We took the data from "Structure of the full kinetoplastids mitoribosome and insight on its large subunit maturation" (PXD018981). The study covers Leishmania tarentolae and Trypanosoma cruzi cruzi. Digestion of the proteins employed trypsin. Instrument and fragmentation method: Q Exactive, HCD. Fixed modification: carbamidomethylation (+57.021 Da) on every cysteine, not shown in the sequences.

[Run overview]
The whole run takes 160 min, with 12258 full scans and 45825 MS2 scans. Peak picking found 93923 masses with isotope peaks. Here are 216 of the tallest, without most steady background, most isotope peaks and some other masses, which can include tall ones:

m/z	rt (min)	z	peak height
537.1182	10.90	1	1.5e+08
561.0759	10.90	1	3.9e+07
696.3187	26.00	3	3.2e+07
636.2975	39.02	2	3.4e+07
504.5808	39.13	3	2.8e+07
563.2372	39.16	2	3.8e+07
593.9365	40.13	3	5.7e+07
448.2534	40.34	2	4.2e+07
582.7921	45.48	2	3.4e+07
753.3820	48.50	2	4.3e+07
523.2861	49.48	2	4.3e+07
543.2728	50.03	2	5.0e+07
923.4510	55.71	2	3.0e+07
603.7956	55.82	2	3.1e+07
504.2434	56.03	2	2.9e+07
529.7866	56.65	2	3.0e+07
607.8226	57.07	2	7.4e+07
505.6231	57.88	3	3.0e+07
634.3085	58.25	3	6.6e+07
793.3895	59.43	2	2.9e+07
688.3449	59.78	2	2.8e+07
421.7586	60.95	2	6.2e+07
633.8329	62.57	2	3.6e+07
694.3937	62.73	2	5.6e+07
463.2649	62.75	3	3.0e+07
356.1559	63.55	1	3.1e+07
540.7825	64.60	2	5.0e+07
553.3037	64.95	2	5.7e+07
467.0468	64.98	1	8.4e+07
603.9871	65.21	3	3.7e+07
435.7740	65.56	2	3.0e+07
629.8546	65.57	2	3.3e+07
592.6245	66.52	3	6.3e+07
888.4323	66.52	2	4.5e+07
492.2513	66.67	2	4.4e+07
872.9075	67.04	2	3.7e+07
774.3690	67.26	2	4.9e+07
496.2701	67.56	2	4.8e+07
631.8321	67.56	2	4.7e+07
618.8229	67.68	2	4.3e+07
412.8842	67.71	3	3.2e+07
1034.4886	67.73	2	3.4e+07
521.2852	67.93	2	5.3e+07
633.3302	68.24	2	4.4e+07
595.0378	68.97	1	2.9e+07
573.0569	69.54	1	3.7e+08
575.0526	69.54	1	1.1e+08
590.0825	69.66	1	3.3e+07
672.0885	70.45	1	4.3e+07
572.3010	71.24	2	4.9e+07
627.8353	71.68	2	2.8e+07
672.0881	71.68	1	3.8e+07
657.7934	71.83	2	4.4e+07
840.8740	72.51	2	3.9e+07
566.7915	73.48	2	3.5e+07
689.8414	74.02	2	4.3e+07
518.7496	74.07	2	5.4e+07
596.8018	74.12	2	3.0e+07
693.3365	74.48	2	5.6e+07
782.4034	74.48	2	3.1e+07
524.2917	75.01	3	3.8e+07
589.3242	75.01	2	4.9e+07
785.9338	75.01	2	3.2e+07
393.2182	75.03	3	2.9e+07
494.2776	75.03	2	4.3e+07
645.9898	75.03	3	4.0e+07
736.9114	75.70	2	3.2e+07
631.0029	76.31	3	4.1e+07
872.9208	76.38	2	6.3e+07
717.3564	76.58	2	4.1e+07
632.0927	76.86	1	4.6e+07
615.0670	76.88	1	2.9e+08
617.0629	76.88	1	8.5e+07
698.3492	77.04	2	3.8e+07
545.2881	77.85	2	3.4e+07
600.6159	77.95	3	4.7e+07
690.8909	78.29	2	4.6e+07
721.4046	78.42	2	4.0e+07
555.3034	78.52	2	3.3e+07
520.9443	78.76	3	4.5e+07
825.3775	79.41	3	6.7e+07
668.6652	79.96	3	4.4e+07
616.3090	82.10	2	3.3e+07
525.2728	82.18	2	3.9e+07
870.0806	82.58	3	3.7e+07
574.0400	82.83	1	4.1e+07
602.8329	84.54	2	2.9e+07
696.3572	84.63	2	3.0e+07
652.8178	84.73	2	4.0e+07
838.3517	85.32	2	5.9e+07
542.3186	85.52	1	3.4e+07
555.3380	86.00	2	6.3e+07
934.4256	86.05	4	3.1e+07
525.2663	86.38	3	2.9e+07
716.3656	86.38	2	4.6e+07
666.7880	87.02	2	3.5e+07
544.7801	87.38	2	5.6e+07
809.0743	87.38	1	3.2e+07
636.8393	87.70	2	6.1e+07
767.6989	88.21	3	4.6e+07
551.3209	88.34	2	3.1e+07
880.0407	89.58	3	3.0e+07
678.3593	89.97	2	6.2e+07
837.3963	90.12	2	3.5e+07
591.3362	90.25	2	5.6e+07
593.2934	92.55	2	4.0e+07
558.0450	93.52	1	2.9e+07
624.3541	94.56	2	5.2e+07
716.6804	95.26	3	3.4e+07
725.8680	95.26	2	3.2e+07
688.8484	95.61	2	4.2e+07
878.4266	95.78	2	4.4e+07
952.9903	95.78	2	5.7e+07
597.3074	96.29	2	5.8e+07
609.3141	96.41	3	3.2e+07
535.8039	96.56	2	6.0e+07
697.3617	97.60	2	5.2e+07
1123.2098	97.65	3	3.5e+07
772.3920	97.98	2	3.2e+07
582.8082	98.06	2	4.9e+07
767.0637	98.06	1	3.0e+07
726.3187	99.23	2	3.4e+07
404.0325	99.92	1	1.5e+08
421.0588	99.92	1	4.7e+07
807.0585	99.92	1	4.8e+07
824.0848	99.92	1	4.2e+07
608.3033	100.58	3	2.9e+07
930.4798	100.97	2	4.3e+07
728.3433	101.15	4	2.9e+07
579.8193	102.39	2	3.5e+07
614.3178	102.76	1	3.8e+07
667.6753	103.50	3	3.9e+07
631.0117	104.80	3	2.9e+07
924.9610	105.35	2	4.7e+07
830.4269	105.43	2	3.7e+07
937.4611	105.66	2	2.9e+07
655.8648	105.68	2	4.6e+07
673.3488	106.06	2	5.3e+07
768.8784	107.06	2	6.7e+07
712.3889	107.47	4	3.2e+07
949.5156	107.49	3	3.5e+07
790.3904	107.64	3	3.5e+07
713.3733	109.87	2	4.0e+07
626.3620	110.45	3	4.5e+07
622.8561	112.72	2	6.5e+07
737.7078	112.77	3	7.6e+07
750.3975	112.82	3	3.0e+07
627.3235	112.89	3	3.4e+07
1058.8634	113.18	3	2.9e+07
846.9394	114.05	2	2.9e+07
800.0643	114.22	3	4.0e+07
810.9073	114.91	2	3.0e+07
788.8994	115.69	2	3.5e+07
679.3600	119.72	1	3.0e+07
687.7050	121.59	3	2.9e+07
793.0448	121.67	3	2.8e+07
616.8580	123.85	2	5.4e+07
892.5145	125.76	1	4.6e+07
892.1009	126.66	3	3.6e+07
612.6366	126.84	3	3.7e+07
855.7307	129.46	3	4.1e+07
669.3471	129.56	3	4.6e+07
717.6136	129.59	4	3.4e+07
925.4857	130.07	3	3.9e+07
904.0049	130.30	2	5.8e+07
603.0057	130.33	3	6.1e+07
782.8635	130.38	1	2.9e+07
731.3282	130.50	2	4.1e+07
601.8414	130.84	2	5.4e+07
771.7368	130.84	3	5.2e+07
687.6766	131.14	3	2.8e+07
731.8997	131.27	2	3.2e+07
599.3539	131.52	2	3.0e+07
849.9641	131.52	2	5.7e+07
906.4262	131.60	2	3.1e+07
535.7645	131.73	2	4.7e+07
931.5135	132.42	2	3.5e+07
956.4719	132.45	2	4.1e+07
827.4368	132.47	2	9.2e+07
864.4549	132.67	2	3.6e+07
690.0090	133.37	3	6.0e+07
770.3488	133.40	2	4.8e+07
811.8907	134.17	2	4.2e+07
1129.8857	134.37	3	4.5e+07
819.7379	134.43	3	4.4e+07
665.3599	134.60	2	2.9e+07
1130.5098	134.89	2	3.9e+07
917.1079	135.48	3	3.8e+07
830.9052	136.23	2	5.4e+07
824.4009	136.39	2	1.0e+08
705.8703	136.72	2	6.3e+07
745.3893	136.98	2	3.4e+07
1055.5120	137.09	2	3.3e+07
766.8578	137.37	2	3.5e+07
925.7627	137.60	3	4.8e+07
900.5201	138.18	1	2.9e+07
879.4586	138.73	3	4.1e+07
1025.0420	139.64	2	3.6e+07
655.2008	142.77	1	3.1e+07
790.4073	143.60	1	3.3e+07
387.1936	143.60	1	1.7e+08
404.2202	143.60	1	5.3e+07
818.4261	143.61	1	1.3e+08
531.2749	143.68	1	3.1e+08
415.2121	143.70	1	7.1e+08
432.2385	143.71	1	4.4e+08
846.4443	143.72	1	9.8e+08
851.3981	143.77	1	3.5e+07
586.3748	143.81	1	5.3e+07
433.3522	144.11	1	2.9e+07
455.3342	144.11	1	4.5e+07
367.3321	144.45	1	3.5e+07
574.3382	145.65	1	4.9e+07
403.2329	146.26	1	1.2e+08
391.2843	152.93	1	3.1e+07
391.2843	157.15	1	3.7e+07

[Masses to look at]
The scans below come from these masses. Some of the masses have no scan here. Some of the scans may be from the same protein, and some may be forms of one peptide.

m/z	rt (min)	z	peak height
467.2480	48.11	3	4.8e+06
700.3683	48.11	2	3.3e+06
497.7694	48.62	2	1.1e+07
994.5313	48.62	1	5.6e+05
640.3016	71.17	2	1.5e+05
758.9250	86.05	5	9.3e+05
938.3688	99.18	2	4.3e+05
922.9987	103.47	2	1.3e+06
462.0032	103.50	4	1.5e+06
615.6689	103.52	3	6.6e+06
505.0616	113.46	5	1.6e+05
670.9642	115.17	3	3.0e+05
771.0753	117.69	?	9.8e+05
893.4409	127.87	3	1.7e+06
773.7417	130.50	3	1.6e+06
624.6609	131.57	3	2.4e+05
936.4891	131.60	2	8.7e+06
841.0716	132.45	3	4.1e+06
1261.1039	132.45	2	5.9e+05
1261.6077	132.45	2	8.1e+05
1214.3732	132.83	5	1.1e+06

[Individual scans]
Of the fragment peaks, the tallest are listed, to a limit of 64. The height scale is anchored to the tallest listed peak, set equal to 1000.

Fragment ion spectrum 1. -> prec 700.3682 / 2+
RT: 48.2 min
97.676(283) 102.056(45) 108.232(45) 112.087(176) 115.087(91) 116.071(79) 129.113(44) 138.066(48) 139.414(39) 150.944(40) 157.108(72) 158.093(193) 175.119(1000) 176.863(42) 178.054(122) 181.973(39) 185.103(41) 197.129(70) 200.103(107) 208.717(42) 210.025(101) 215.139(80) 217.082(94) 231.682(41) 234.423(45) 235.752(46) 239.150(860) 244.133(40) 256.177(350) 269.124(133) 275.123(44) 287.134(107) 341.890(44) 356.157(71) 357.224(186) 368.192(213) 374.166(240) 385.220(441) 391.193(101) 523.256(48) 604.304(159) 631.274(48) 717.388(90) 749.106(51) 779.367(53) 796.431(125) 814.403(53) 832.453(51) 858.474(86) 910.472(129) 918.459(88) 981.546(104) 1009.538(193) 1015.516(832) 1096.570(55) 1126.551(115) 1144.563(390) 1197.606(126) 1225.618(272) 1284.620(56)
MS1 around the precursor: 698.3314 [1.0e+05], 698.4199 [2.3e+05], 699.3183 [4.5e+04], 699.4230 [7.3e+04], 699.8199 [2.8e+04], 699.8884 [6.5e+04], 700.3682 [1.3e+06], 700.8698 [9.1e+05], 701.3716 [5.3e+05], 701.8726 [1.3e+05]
Best match: VREPSNLNVSER (very strong, 99%)
Interpreted peaks: y1+ = 175.119 | y3+ = 391.193 | y5+ = 604.304 | y6+ = 717.388 | y8+ = 918.459 | y9+ = 1015.516 | y10+ = 1144.563 | b2+ = 256.177 | b3+ = 385.220 | b7+ = 796.431 | b8+ = 910.472 | b9+ = 1009.538 | b10+ = 1096.570 | b11+ = 1225.618 | y1-H2O+ = 157.108 | y1-NH3+ = 158.093 | y2-NH3+ = 287.134 | y3-NH3+ = 374.166 | y7-NH3+ = 814.403 | y10-H2O+ = 1126.551 | b2-NH3+ = 239.150 | b3-NH3+ = 368.192 | a3+ = 357.224 | a9+ = 981.546 | internal-SE = 217.082 | E immonium = 102.056 | R-NH3 immonium = 112.087 | R immonium = 129.113

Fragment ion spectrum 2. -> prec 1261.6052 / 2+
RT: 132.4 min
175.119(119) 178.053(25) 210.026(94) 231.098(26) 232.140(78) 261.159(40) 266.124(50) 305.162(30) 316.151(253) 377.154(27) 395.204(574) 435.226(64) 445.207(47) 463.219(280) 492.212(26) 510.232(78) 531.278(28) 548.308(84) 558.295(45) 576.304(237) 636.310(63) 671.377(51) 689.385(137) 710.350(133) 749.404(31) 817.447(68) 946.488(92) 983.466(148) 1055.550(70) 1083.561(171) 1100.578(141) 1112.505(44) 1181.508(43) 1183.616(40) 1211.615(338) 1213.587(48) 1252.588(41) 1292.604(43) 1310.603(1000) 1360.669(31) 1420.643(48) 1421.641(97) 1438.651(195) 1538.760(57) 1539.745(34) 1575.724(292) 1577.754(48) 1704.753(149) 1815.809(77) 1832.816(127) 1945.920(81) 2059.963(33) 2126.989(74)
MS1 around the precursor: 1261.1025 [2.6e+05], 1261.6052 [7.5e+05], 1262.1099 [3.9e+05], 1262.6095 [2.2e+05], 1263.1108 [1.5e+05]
Best match: SDLFLLQEHQPTESWSLDYGR selected as M+1 (very strong, 99%)
Interpreted peaks: y1+ = 175.119 | y2+ = 232.140 | y3+ = 395.204 | y4+ = 510.232 | y6+ = 710.350 | y8+ = 983.466 | y9+ = 1112.505 | y11+ = 1310.603 | y12+ = 1438.651 | y13+ = 1575.724 | y14+ = 1704.753 | y15+ = 1832.816 | y16+ = 1945.920 | b3+ = 316.151 | b4+ = 463.219 | b5+ = 576.304 | b6+ = 689.385 | b7+ = 817.447 | b8+ = 946.488 | b9+ = 1083.561 | b10+ = 1211.615 | b13+ = 1538.760 | b18+ = 2126.989 | y11-H2O+ = 1292.604 | y12-H2O+ = 1420.643 | y12-NH3+ = 1421.641 | y15-NH3+ = 1815.809 | b4-H2O+ = 445.207 | b5-H2O+ = 558.295 | b6-H2O+ = 671.377 | a4+ = 435.226 | a5+ = 548.308 | a9+ = 1055.550 | a10+ = 1183.616 | precursor-NH3++ = 1252.588 | internal-TE = 231.098 | internal-LF = 261.159 | internal-HQ = 266.124

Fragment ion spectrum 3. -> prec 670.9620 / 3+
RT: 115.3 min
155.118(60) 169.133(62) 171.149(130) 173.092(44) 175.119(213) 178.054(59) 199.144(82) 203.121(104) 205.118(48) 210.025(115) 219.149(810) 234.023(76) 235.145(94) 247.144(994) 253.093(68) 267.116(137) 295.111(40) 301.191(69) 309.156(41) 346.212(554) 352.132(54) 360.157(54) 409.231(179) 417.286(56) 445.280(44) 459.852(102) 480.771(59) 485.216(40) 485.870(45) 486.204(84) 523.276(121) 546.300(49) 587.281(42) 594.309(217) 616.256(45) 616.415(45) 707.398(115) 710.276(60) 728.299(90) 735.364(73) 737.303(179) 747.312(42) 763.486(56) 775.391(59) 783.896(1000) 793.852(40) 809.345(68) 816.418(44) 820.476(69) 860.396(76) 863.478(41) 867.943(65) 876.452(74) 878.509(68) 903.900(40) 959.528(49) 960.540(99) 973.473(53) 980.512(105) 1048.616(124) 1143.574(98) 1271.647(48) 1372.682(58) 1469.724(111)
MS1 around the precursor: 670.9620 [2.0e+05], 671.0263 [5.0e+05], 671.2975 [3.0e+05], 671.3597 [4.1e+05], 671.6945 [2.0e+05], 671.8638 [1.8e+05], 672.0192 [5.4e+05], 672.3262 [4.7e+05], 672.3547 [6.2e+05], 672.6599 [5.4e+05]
Best match: EAFHMHYGTFHDLYGVS (weak, 55%)
Interpreted peaks: y2+ = 205.118 | b4+ = 485.216 | b5+ = 616.256 | b12++ = 737.303 | b13++ = 793.852 | b15++ = 903.900 | b12-H2O++ = 728.299 | a2+ = 173.092

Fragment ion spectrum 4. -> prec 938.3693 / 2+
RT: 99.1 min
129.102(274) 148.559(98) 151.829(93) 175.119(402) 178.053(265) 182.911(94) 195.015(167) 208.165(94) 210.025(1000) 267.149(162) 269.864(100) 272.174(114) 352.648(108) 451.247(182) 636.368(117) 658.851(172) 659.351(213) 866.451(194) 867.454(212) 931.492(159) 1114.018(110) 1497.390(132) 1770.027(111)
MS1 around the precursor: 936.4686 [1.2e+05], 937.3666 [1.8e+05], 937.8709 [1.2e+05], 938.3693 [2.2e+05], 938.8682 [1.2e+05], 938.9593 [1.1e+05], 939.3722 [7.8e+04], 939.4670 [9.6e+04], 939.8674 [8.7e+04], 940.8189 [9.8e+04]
Best match: unidentified

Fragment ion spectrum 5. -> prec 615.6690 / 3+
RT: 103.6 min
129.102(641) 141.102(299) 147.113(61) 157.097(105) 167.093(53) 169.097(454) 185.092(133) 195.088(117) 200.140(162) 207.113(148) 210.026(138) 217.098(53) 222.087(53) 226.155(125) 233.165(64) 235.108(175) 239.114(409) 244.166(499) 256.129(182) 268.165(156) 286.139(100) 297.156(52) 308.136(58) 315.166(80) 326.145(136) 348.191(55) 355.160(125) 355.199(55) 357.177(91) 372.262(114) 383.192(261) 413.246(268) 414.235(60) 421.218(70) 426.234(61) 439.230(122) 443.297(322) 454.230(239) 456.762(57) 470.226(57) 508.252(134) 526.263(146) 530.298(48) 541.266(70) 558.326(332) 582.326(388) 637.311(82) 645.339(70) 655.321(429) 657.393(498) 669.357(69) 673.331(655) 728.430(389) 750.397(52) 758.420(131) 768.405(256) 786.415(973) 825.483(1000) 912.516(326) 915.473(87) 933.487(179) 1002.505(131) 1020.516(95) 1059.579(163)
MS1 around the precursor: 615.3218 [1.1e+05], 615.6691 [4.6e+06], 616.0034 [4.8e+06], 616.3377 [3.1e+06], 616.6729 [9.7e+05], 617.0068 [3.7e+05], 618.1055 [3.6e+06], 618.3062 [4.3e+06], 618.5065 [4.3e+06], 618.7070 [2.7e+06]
Best match: THSLSFLFSPAVDAKPK (very strong, 99%)
Interpreted peaks: y1+ = 147.113 | y2+ = 244.166 | y3+ = 372.262 | y4+ = 443.297 | y5+ = 558.326 | y6+ = 657.393 | y7+ = 728.430 | y8+ = 825.483 | y8++ = 413.246 | y9+ = 912.516 | y9++ = 456.762 | y10+ = 1059.579 | y10++ = 530.298 | b2+ = 239.114 | b3+ = 326.145 | b4+ = 439.230 | b5+ = 526.263 | b6+ = 673.331 | b7+ = 786.415 | b8+ = 933.487 | b9+ = 1020.516 | y1-H2O+ = 129.102 | y2-H2O+ = 226.155 | b3-H2O+ = 308.136 | b4-H2O+ = 421.218 | b5-H2O+ = 508.252 | b6-H2O+ = 655.321 | b7-H2O+ = 768.405 | b8-H2O+ = 915.473 | b9-H2O+ = 1002.505 | a6+ = 645.339 | a7+ = 758.420 | internal-PA-CO = 141.102 | internal-SP-CO = 157.097 | internal-PA = 169.097 | internal-SP = 185.092 | internal-AK = 200.140 | internal-SF-CO = 207.113 | internal-SF-H2O = 217.098 | internal-SF = 235.108 | internal-SPA = 256.129 | internal-PAV = 268.165 | internal-AVD = 286.139 | internal-DAK = 315.166 | internal-LSF = 348.191 | internal-SPAV = 355.199 | internal-AVDA = 357.177 | internal-PAVD = 383.192 | internal-VDAK = 414.235 | internal-PAVDA = 454.230 | internal-PAVDAK = 582.326

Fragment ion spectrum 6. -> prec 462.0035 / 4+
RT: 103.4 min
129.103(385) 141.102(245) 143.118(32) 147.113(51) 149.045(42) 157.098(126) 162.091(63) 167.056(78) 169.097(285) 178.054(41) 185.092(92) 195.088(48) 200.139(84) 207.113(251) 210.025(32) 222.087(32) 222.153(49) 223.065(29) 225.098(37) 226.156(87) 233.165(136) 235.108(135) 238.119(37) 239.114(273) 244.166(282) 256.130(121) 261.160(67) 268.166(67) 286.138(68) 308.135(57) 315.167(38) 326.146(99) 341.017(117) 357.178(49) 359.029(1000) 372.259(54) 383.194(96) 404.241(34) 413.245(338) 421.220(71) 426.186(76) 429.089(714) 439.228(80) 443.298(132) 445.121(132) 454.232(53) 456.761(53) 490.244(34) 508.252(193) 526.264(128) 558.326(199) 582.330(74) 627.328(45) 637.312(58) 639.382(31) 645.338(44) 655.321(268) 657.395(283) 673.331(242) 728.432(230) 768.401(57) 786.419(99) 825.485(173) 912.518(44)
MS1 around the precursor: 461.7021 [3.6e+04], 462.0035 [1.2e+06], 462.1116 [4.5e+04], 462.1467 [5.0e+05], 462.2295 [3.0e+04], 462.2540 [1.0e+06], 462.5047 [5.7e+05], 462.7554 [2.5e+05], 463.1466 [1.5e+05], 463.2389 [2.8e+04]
Same neutral mass as scan 5, in a different charge state and at about the same time. The peaks in common include scan 5's y4+, y5+, y6+, y7+, y8+, y8++, y9+ and y9++.
Best match: THSLSFLFSPAVDAKPK (very strong, 99%)
Interpreted peaks: y1+ = 147.113 | y2+ = 244.166 | y3+ = 372.259 | y4+ = 443.298 | y4++ = 222.153 | y5+ = 558.326 | y6+ = 657.395 | y7+ = 728.432 | y8+ = 825.485 | y8++ = 413.245 | y9+ = 912.518 | y9++ = 456.761 | b2+ = 239.114 | b3+ = 326.146 | b4+ = 439.228 | b5+ = 526.264 | b6+ = 673.331 | b7+ = 786.419 | y1-H2O+ = 129.103 | y2-H2O+ = 226.156 | y6-H2O+ = 639.382 | y8-H2O++ = 404.241 | b3-H2O+ = 308.135 | b4-H2O+ = 421.220 | b5-H2O+ = 508.252 | b6-H2O+ = 655.321 | b7-H2O+ = 768.401 | a6+ = 645.338 | internal-PA-CO = 141.102 | internal-SP-CO = 157.098 | internal-PA = 169.097 | internal-SP = 185.092 | internal-AK = 200.139 | internal-SF-CO = 207.113 | internal-HS = 225.098 | internal-FL-CO = 233.165 | internal-SF = 235.108 | internal-SPA-H2O = 238.119 | internal-SPA = 256.130 | internal-FL = 261.160 | internal-PAV = 268.166 | internal-AVD = 286.138 | internal-DAK = 315.167 | internal-AVDA = 357.178 | internal-PAVD = 383.194 | internal-PAVDA = 454.232 | internal-PAVDAK = 582.330

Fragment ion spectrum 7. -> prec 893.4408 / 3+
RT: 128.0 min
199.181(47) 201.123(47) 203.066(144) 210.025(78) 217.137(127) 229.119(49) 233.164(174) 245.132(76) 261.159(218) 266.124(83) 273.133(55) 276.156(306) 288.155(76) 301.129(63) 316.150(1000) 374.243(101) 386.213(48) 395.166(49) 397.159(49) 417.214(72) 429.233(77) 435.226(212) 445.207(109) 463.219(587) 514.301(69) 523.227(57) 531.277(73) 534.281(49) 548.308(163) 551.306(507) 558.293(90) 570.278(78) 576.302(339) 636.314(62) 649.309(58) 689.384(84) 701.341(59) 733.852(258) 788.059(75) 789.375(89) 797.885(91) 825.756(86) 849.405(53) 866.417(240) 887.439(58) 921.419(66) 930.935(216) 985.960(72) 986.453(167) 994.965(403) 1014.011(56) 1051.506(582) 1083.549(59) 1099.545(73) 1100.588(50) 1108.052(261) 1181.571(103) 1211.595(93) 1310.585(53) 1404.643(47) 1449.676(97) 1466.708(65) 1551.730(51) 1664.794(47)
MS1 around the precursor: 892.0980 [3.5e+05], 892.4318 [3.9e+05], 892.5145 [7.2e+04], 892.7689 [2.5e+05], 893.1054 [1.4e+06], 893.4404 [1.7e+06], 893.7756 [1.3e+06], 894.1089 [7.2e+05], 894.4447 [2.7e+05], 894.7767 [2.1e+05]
Best match: SDLFLLQEHQPTESWSLDYGRR selected as M+1 (very strong, 99%)
Interpreted peaks: y4+ = 551.306 | y4++ = 276.156 | y9++ = 570.278 | y12+ = 1466.708 | y12++ = 733.852 | y13++ = 797.885 | y14++ = 866.417 | y15++ = 930.935 | y16++ = 994.965 | y17++ = 1051.506 | y18++ = 1108.052 | y19++ = 1181.571 | y19+++ = 788.059 | y20+++ = 825.756 | b2+ = 203.066 | b3+ = 316.150 | b4+ = 463.219 | b5+ = 576.302 | b6+ = 689.384 | b9+ = 1083.549 | b10+ = 1211.595 | y4-NH3+ = 534.281 | y5-NH3+ = 649.309 | y12-NH3+ = 1449.676 | y13-NH3++ = 789.375 | y16-H2O++ = 985.960 | y16-NH3++ = 986.453 | y18-NH3++ = 1099.545 | b4-H2O+ = 445.207 | b5-H2O+ = 558.293 | a3+ = 288.155 | a4+ = 435.226 | a5+ = 548.308 | precursor-NH3+++ = 887.439 | internal-SL = 201.123 | internal-DL = 229.119 | internal-LF-CO = 233.164 | internal-LF = 261.159 | internal-HQ = 266.124 | internal-LFL = 374.243 | internal-QEH = 395.166 | internal-QEHQ = 523.227

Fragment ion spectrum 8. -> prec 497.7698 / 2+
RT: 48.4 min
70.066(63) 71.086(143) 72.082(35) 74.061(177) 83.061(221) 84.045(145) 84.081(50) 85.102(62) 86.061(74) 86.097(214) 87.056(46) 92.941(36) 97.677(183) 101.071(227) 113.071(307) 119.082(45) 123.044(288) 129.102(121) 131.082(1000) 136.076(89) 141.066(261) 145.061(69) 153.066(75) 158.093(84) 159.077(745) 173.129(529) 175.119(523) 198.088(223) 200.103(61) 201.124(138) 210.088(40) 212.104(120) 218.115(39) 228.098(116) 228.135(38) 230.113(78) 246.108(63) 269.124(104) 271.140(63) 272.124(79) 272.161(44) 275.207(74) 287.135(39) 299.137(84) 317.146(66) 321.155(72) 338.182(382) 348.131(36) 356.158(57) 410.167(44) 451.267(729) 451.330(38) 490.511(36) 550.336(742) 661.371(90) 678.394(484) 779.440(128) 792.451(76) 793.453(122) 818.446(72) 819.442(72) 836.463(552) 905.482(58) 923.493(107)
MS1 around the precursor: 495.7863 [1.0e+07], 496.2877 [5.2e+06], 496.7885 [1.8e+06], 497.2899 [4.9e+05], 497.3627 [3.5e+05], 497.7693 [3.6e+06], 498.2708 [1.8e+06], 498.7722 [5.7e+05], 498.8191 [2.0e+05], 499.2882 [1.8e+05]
Best match: ASGTQVLYR (very strong, 99%)
Interpreted peaks: y1+ = 175.119 | y2+ = 338.182 | y3+ = 451.267 | y4+ = 550.336 | y5+ = 678.394 | y6+ = 779.440 | y7+ = 836.463 | y8+ = 923.493 | b2+ = 159.077 | b4+ = 317.146 | y1-NH3+ = 158.093 | y2-NH3+ = 321.155 | y5-NH3+ = 661.371 | y7-H2O+ = 818.446 | y7-NH3+ = 819.442 | y8-H2O+ = 905.482 | b2-H2O+ = 141.066 | b3-H2O+ = 198.088 | b4-H2O+ = 299.137 | a2+ = 131.082 | internal-SG = 145.061 | internal-TQ-H2O = 212.104 | internal-SGT-H2O = 228.098 | internal-QV = 228.135 | internal-TQ = 230.113 | internal-SGT = 246.108 | internal-GTQ-H2O = 269.124 | internal-GTQ = 287.135 | V immonium = 72.082 | T immonium = 74.061 | Q-NH3 immonium = 84.045 | L/I immonium = 86.097 | Q immonium = 101.071 | Y immonium = 136.076

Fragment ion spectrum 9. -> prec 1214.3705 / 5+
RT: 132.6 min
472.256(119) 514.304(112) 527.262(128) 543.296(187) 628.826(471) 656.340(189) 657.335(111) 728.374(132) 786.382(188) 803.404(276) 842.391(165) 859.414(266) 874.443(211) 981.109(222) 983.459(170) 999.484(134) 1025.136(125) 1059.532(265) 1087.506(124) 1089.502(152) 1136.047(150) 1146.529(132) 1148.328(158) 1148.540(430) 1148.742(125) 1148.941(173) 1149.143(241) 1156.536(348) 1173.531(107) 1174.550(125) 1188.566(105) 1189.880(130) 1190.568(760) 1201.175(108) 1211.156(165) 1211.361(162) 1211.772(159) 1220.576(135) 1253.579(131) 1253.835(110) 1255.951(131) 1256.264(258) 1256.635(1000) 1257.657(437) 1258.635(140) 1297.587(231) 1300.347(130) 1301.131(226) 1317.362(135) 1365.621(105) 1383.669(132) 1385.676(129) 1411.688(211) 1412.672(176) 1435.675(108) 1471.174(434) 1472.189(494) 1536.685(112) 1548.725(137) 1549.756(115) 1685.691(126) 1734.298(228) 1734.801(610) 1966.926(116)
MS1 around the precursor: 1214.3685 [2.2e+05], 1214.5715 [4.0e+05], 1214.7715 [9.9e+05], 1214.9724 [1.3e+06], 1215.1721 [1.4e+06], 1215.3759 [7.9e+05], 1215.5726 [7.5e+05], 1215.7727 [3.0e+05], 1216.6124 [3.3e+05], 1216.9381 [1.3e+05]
Best match: no confident match

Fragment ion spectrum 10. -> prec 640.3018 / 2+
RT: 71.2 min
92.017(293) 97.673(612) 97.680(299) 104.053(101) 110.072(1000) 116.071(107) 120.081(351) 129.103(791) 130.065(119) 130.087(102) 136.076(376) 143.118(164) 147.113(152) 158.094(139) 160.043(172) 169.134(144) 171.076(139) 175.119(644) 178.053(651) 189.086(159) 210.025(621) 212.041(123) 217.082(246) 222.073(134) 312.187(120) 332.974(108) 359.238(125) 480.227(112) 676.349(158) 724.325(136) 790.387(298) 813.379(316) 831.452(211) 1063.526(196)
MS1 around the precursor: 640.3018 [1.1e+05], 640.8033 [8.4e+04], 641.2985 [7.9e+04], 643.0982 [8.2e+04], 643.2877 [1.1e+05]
Best match: TDSSVNAMDIAR (strong, 85%)
Interpreted peaks: y1+ = 175.119 | y3+ = 359.238 | y6+ = 676.349 | y7+ = 790.387 | y10+ = 1063.526 | b2+ = 217.082 | y1-NH3+ = 158.094 | y9-NH3++ = 480.227 | a2+ = 189.086 | M immonium = 104.053

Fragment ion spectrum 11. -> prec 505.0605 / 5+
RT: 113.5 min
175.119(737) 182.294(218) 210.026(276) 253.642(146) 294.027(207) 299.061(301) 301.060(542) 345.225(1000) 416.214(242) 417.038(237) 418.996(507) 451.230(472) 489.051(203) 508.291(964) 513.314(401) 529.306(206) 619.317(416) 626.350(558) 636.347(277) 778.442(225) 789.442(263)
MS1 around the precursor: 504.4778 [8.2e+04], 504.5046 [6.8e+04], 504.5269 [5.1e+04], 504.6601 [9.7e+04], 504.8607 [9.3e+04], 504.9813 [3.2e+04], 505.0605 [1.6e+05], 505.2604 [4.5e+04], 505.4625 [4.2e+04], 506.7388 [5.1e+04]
Best match: unknown

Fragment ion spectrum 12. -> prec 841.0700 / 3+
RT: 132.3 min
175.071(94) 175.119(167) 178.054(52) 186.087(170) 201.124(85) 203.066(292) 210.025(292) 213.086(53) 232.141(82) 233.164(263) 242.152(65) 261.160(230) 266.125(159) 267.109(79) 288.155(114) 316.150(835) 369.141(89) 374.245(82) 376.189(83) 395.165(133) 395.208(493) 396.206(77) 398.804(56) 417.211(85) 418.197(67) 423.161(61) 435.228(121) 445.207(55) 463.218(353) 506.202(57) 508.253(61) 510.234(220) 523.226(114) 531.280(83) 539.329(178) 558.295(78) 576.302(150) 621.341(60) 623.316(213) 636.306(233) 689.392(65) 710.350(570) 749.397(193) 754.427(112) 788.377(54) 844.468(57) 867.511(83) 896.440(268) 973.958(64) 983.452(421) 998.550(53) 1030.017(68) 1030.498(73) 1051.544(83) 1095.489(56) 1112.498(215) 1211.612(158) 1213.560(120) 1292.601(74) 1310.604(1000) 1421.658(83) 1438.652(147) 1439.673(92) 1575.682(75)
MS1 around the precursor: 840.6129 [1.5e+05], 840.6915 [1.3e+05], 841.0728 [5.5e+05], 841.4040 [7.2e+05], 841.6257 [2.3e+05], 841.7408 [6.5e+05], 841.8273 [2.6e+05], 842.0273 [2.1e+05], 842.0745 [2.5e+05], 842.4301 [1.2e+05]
Best match: SDLFLLQEHQPTESWSLDYGR (very strong, 99%)
Interpreted peaks: y1+ = 175.119 | y2+ = 232.141 | y3+ = 395.208 | y4+ = 510.234 | y5+ = 623.316 | y6+ = 710.350 | y7+ = 896.440 | y8+ = 983.452 | y9+ = 1112.498 | y10+ = 1213.560 | y11+ = 1310.604 | y12+ = 1438.652 | y13++ = 788.377 | y17++ = 1030.017 | b2+ = 203.066 | b3+ = 316.150 | b4+ = 463.218 | b5+ = 576.302 | b6+ = 689.392 | b10+ = 1211.612 | y9-NH3+ = 1095.489 | y11-H2O+ = 1292.601 | y12-NH3+ = 1421.658 | b4-H2O+ = 445.207 | b5-H2O+ = 558.295 | a2+ = 175.071 | a3+ = 288.155 | a4+ = 435.228 | internal-SL = 201.124 | internal-LF-CO = 233.164 | internal-LQ = 242.152 | internal-LF = 261.160 | internal-HQ = 266.125 | internal-EH = 267.109 | internal-LFL = 374.245 | internal-DLF = 376.189 | internal-QEH = 395.165 | internal-LQEH = 508.253 | internal-QEHQ = 523.226

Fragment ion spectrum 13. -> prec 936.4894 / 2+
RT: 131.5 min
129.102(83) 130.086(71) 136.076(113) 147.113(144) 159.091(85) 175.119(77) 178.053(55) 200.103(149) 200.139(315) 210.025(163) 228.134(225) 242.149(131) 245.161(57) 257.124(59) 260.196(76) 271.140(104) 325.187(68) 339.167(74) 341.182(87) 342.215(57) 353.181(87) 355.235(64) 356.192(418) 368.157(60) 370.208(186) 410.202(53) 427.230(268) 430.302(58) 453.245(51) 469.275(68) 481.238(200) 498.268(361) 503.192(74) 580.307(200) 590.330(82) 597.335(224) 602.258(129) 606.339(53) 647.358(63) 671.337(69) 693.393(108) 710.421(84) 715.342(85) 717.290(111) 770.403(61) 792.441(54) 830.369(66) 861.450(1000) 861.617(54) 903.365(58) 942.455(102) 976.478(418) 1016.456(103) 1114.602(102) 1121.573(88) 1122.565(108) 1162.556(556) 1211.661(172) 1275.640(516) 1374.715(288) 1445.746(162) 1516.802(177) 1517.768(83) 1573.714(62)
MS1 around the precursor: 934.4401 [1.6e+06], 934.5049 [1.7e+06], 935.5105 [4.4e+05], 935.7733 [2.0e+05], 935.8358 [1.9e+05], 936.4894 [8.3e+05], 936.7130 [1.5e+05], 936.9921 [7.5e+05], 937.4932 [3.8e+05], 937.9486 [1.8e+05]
Best match: NLQAAVLWDPSSCAVLK (very strong, 99%)
Interpreted peaks: y1+ = 147.113 | y2+ = 260.196 | y4+ = 430.302 | y5+ = 590.330 | y8+ = 861.450 | y9+ = 976.478 | y10+ = 1162.556 | y11+ = 1275.640 | y12+ = 1374.715 | y13+ = 1445.746 | b2+ = 228.134 | b3+ = 356.192 | b4+ = 427.230 | b5+ = 498.268 | b6+ = 597.335 | b7+ = 710.421 | y1-H2O+ = 129.102 | y1-NH3+ = 130.086 | b3-NH3+ = 339.167 | b4-NH3+ = 410.202 | b5-NH3+ = 481.238 | b6-NH3+ = 580.307 | b7-NH3+ = 693.393 | a2+ = 200.139 | internal-QA = 200.103 | internal-LQ = 242.149 | internal-QAA = 271.140 | internal-AAVL = 355.235 | internal-QAAV = 370.208 | internal-PSSCA = 503.192 | internal-PSSCAV = 602.258 | W immonium = 159.091

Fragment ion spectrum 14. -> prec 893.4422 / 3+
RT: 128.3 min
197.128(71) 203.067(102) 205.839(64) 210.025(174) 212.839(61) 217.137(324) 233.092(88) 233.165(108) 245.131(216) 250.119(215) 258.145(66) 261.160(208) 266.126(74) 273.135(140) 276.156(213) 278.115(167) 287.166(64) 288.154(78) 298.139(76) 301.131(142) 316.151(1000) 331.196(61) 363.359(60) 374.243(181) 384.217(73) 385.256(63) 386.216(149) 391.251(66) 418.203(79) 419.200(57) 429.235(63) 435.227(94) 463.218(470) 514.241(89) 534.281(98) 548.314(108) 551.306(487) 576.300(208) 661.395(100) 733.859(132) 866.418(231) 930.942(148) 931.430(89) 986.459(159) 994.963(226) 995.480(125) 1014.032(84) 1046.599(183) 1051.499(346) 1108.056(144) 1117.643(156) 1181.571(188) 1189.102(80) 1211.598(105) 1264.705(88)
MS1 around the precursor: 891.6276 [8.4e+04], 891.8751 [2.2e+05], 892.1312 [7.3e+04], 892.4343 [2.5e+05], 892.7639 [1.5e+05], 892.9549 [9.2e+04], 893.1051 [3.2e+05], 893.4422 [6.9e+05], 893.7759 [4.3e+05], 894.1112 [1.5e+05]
Best match: SDLFLLQEHQPTESWSLDYGRR selected as M+1 (strong, 90%)
Interpreted peaks: y4+ = 551.306 | y4++ = 276.156 | y12++ = 733.859 | y14++ = 866.418 | y15++ = 930.942 | y16++ = 994.963 | y17++ = 1051.499 | y18++ = 1108.056 | y19++ = 1181.571 | b2+ = 203.067 | b3+ = 316.151 | b4+ = 463.218 | b5+ = 576.300 | b10+ = 1211.598 | y4-NH3+ = 534.281 | y16-NH3++ = 986.459 | b3-H2O+ = 298.139 | a3+ = 288.154 | a4+ = 435.227 | internal-LF-CO = 233.165 | internal-LF = 261.160 | internal-HQ = 266.126 | internal-LFL = 374.243

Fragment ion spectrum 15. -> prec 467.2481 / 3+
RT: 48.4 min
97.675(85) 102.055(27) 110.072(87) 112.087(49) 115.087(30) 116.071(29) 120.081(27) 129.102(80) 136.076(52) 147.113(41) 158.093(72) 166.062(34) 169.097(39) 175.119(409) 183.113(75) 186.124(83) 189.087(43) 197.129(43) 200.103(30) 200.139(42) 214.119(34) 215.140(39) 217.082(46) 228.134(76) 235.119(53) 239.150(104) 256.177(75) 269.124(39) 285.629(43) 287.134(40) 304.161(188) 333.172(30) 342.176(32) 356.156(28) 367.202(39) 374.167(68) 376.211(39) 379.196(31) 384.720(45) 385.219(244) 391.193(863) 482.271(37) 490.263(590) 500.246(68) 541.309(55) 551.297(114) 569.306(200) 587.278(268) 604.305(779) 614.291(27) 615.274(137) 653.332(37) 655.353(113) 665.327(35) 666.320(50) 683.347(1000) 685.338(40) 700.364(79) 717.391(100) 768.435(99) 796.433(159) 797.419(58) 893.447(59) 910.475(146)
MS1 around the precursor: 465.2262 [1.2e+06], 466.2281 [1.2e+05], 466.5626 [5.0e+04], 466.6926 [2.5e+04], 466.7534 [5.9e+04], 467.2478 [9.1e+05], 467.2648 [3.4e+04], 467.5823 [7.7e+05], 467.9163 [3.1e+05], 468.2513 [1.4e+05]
The same neutral mass as scan 1, in a different charge state and at about the same time. Recurring here: scan 1's b2+, b3+, b7+, b8+, y1+, y3+, y5+ and y6+.
Best match: VREPSNLNVSER (very strong, 99%)
Interpreted peaks: y1+ = 175.119 | y2+ = 304.161 | y3+ = 391.193 | y4+ = 490.263 | y5+ = 604.305 | y6+ = 717.391 | b2+ = 256.177 | b3+ = 385.219 | b4+ = 482.271 | b5+ = 569.306 | b6+ = 683.347 | b6++ = 342.176 | b7+ = 796.433 | b8+ = 910.475 | y1-NH3+ = 158.093 | y2-NH3+ = 287.134 | y3-NH3+ = 374.167 | y5-NH3+ = 587.278 | y6-NH3+ = 700.364 | b2-NH3+ = 239.150 | b5-H2O+ = 551.297 | b6-NH3+ = 666.320 | b6-H2O++ = 333.172 | b8-NH3+ = 893.447 | a5+ = 541.309 | a6+ = 655.353 | a7+ = 768.435 | internal-NV-CO = 186.124 | internal-SE-CO = 189.087 | internal-NL-CO = 200.139 | internal-NV = 214.119 | internal-SE = 217.082 | internal-NL = 228.134 | E immonium = 102.055 | R-NH3 immonium = 112.087

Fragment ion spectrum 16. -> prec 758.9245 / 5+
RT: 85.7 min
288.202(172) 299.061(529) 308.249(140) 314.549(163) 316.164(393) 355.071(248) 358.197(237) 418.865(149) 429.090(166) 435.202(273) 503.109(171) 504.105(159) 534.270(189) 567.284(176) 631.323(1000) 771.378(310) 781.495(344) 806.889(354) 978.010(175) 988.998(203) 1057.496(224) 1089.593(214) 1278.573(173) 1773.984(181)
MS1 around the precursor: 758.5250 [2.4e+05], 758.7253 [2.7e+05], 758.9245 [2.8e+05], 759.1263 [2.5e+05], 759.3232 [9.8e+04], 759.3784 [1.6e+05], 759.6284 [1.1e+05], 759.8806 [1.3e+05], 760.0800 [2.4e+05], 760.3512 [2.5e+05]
Best match: unassigned

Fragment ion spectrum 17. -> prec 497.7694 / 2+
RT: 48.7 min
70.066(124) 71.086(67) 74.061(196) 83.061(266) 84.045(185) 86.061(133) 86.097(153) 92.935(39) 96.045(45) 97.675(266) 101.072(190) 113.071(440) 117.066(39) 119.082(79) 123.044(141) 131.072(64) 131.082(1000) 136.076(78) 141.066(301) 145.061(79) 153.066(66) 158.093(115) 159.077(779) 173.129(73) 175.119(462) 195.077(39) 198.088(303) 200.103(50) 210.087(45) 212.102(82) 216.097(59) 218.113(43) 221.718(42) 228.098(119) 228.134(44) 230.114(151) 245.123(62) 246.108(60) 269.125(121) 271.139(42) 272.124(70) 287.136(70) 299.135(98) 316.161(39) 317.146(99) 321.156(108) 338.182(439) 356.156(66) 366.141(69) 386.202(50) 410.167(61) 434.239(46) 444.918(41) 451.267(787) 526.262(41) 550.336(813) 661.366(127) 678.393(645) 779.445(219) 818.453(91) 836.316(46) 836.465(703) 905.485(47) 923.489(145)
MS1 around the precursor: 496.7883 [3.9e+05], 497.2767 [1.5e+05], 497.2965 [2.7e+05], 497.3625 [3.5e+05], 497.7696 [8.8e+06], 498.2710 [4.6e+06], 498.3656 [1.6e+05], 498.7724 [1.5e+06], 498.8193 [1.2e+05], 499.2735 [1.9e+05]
The same precursor as scan 8 and at about the same time. Recurring here: that scan's y1+, y2+, y3+, y4+, y5+, y6+, y7+ and y8+.
Best match: ASGTQVLYR (very strong, 99%)
Interpreted peaks: y1+ = 175.119 | y2+ = 338.182 | y3+ = 451.267 | y4+ = 550.336 | y5+ = 678.393 | y6+ = 779.445 | y7+ = 836.465 | y8+ = 923.489 | b2+ = 159.077 | b3+ = 216.097 | b4+ = 317.146 | y1-NH3+ = 158.093 | y2-NH3+ = 321.156 | y3-NH3+ = 434.239 | y5-NH3+ = 661.366 | y7-H2O+ = 818.453 | y8-H2O+ = 905.485 | b2-H2O+ = 141.066 | b3-H2O+ = 198.088 | b4-H2O+ = 299.135 | b6-H2O+ = 526.262 | a2+ = 131.082 | internal-SG-CO = 117.066 | internal-SG = 145.061 | internal-TQ-H2O = 212.102 | internal-SGT-H2O = 228.098 | internal-QV = 228.134 | internal-TQ = 230.114 | internal-SGT = 246.108 | internal-GTQ-H2O = 269.125 | internal-GTQ = 287.136 | internal-GTQV = 386.202 | T immonium = 74.061 | Q-NH3 immonium = 84.045 | L/I immonium = 86.097 | Q immonium = 101.072 | Y immonium = 136.076

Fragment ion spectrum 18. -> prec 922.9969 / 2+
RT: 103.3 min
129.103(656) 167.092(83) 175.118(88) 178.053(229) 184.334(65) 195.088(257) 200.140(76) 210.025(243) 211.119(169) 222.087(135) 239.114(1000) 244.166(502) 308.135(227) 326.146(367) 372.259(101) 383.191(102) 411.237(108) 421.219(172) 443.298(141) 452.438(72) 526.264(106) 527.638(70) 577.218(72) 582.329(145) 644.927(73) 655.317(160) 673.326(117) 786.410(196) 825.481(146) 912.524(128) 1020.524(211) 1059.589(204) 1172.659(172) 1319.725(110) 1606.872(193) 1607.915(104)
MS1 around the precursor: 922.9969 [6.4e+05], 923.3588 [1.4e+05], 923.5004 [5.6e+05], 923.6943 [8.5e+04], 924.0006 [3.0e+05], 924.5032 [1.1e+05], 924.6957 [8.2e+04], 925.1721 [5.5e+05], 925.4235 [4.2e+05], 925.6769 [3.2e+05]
The same neutral mass as scan 6, at another charge and at about the same time. Recurring here: that scan's b5+, b6+, b7+, y2+, y3+, y4+, y8+ and y9+.
Best match: THSLSFLFSPAVDAKPK (very strong, 99%)
Interpreted peaks: y2+ = 244.166 | y3+ = 372.259 | y4+ = 443.298 | y8+ = 825.481 | y9+ = 912.524 | y10+ = 1059.589 | y11+ = 1172.659 | y12+ = 1319.725 | y15+ = 1606.872 | b2+ = 239.114 | b3+ = 326.146 | b5+ = 526.264 | b6+ = 673.326 | b7+ = 786.410 | b9+ = 1020.524 | y1-H2O+ = 129.103 | b3-H2O+ = 308.135 | b4-H2O+ = 421.219 | b6-H2O+ = 655.317 | a2+ = 211.119 | internal-AK = 200.140 | internal-PAVD = 383.191 | internal-PAVDAK = 582.329

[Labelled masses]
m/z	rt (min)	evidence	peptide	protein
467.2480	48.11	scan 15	VREPSNLNVSER	TRUD domain-containing protein (A0A640KAZ6)
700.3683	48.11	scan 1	VREPSNLNVSER	TRUD domain-containing protein (A0A640KAZ6)
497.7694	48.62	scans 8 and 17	ASGTQVLYR	TRUD domain-containing protein (A0A640KAZ6)
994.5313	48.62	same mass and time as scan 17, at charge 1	ASGTQVLYR	TRUD domain-containing protein (A0A640KAZ6)
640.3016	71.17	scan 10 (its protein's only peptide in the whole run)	TDSSVNAMDIAR	Mitochondrial ATP-dependent zinc metallopeptidase, putative (A0A640L0N2) (rests on one peptide)
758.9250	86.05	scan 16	not assigned	-
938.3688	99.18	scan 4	not assigned	-
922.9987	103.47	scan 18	THSLSFLFSPAVDAKPK	TRUD domain-containing protein (A0A640KAZ6)
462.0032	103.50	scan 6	THSLSFLFSPAVDAKPK	TRUD domain-containing protein (A0A640KAZ6)
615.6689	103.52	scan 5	THSLSFLFSPAVDAKPK	TRUD domain-containing protein (A0A640KAZ6)
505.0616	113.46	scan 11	not assigned	-
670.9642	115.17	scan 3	EAFHMHYGTFHDLYGVS (uncertain)	TRUD domain-containing protein (A0A640KAZ6), if the peptide is right
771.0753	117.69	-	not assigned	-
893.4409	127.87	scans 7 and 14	SDLFLLQEHQPTESWSLDYGRR selected as M+1	TRUD domain-containing protein (A0A640KAZ6)
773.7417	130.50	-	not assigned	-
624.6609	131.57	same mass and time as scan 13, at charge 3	NLQAAVLWDPSSCAVLK	TRUD domain-containing protein (A0A640KAZ6)
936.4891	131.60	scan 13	NLQAAVLWDPSSCAVLK	TRUD domain-containing protein (A0A640KAZ6)
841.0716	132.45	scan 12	SDLFLLQEHQPTESWSLDYGR	TRUD domain-containing protein (A0A640KAZ6)
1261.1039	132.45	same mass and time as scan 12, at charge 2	SDLFLLQEHQPTESWSLDYGR	TRUD domain-containing protein (A0A640KAZ6)
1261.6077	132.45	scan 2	SDLFLLQEHQPTESWSLDYGR selected as M+1	TRUD domain-containing protein (A0A640KAZ6)
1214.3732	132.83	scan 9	not assigned	-

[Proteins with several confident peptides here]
- Scans 1, 2, 5, 6, 7, 8, 12, 13, 14, 15, 17 and 18: 6 peptides of TRUD domain-containing protein (LtaPh_1112700, A0A640KAZ6). These scans cover residues 483-508 and 516-566 of its 618 residues. Scan 3 may belong here too.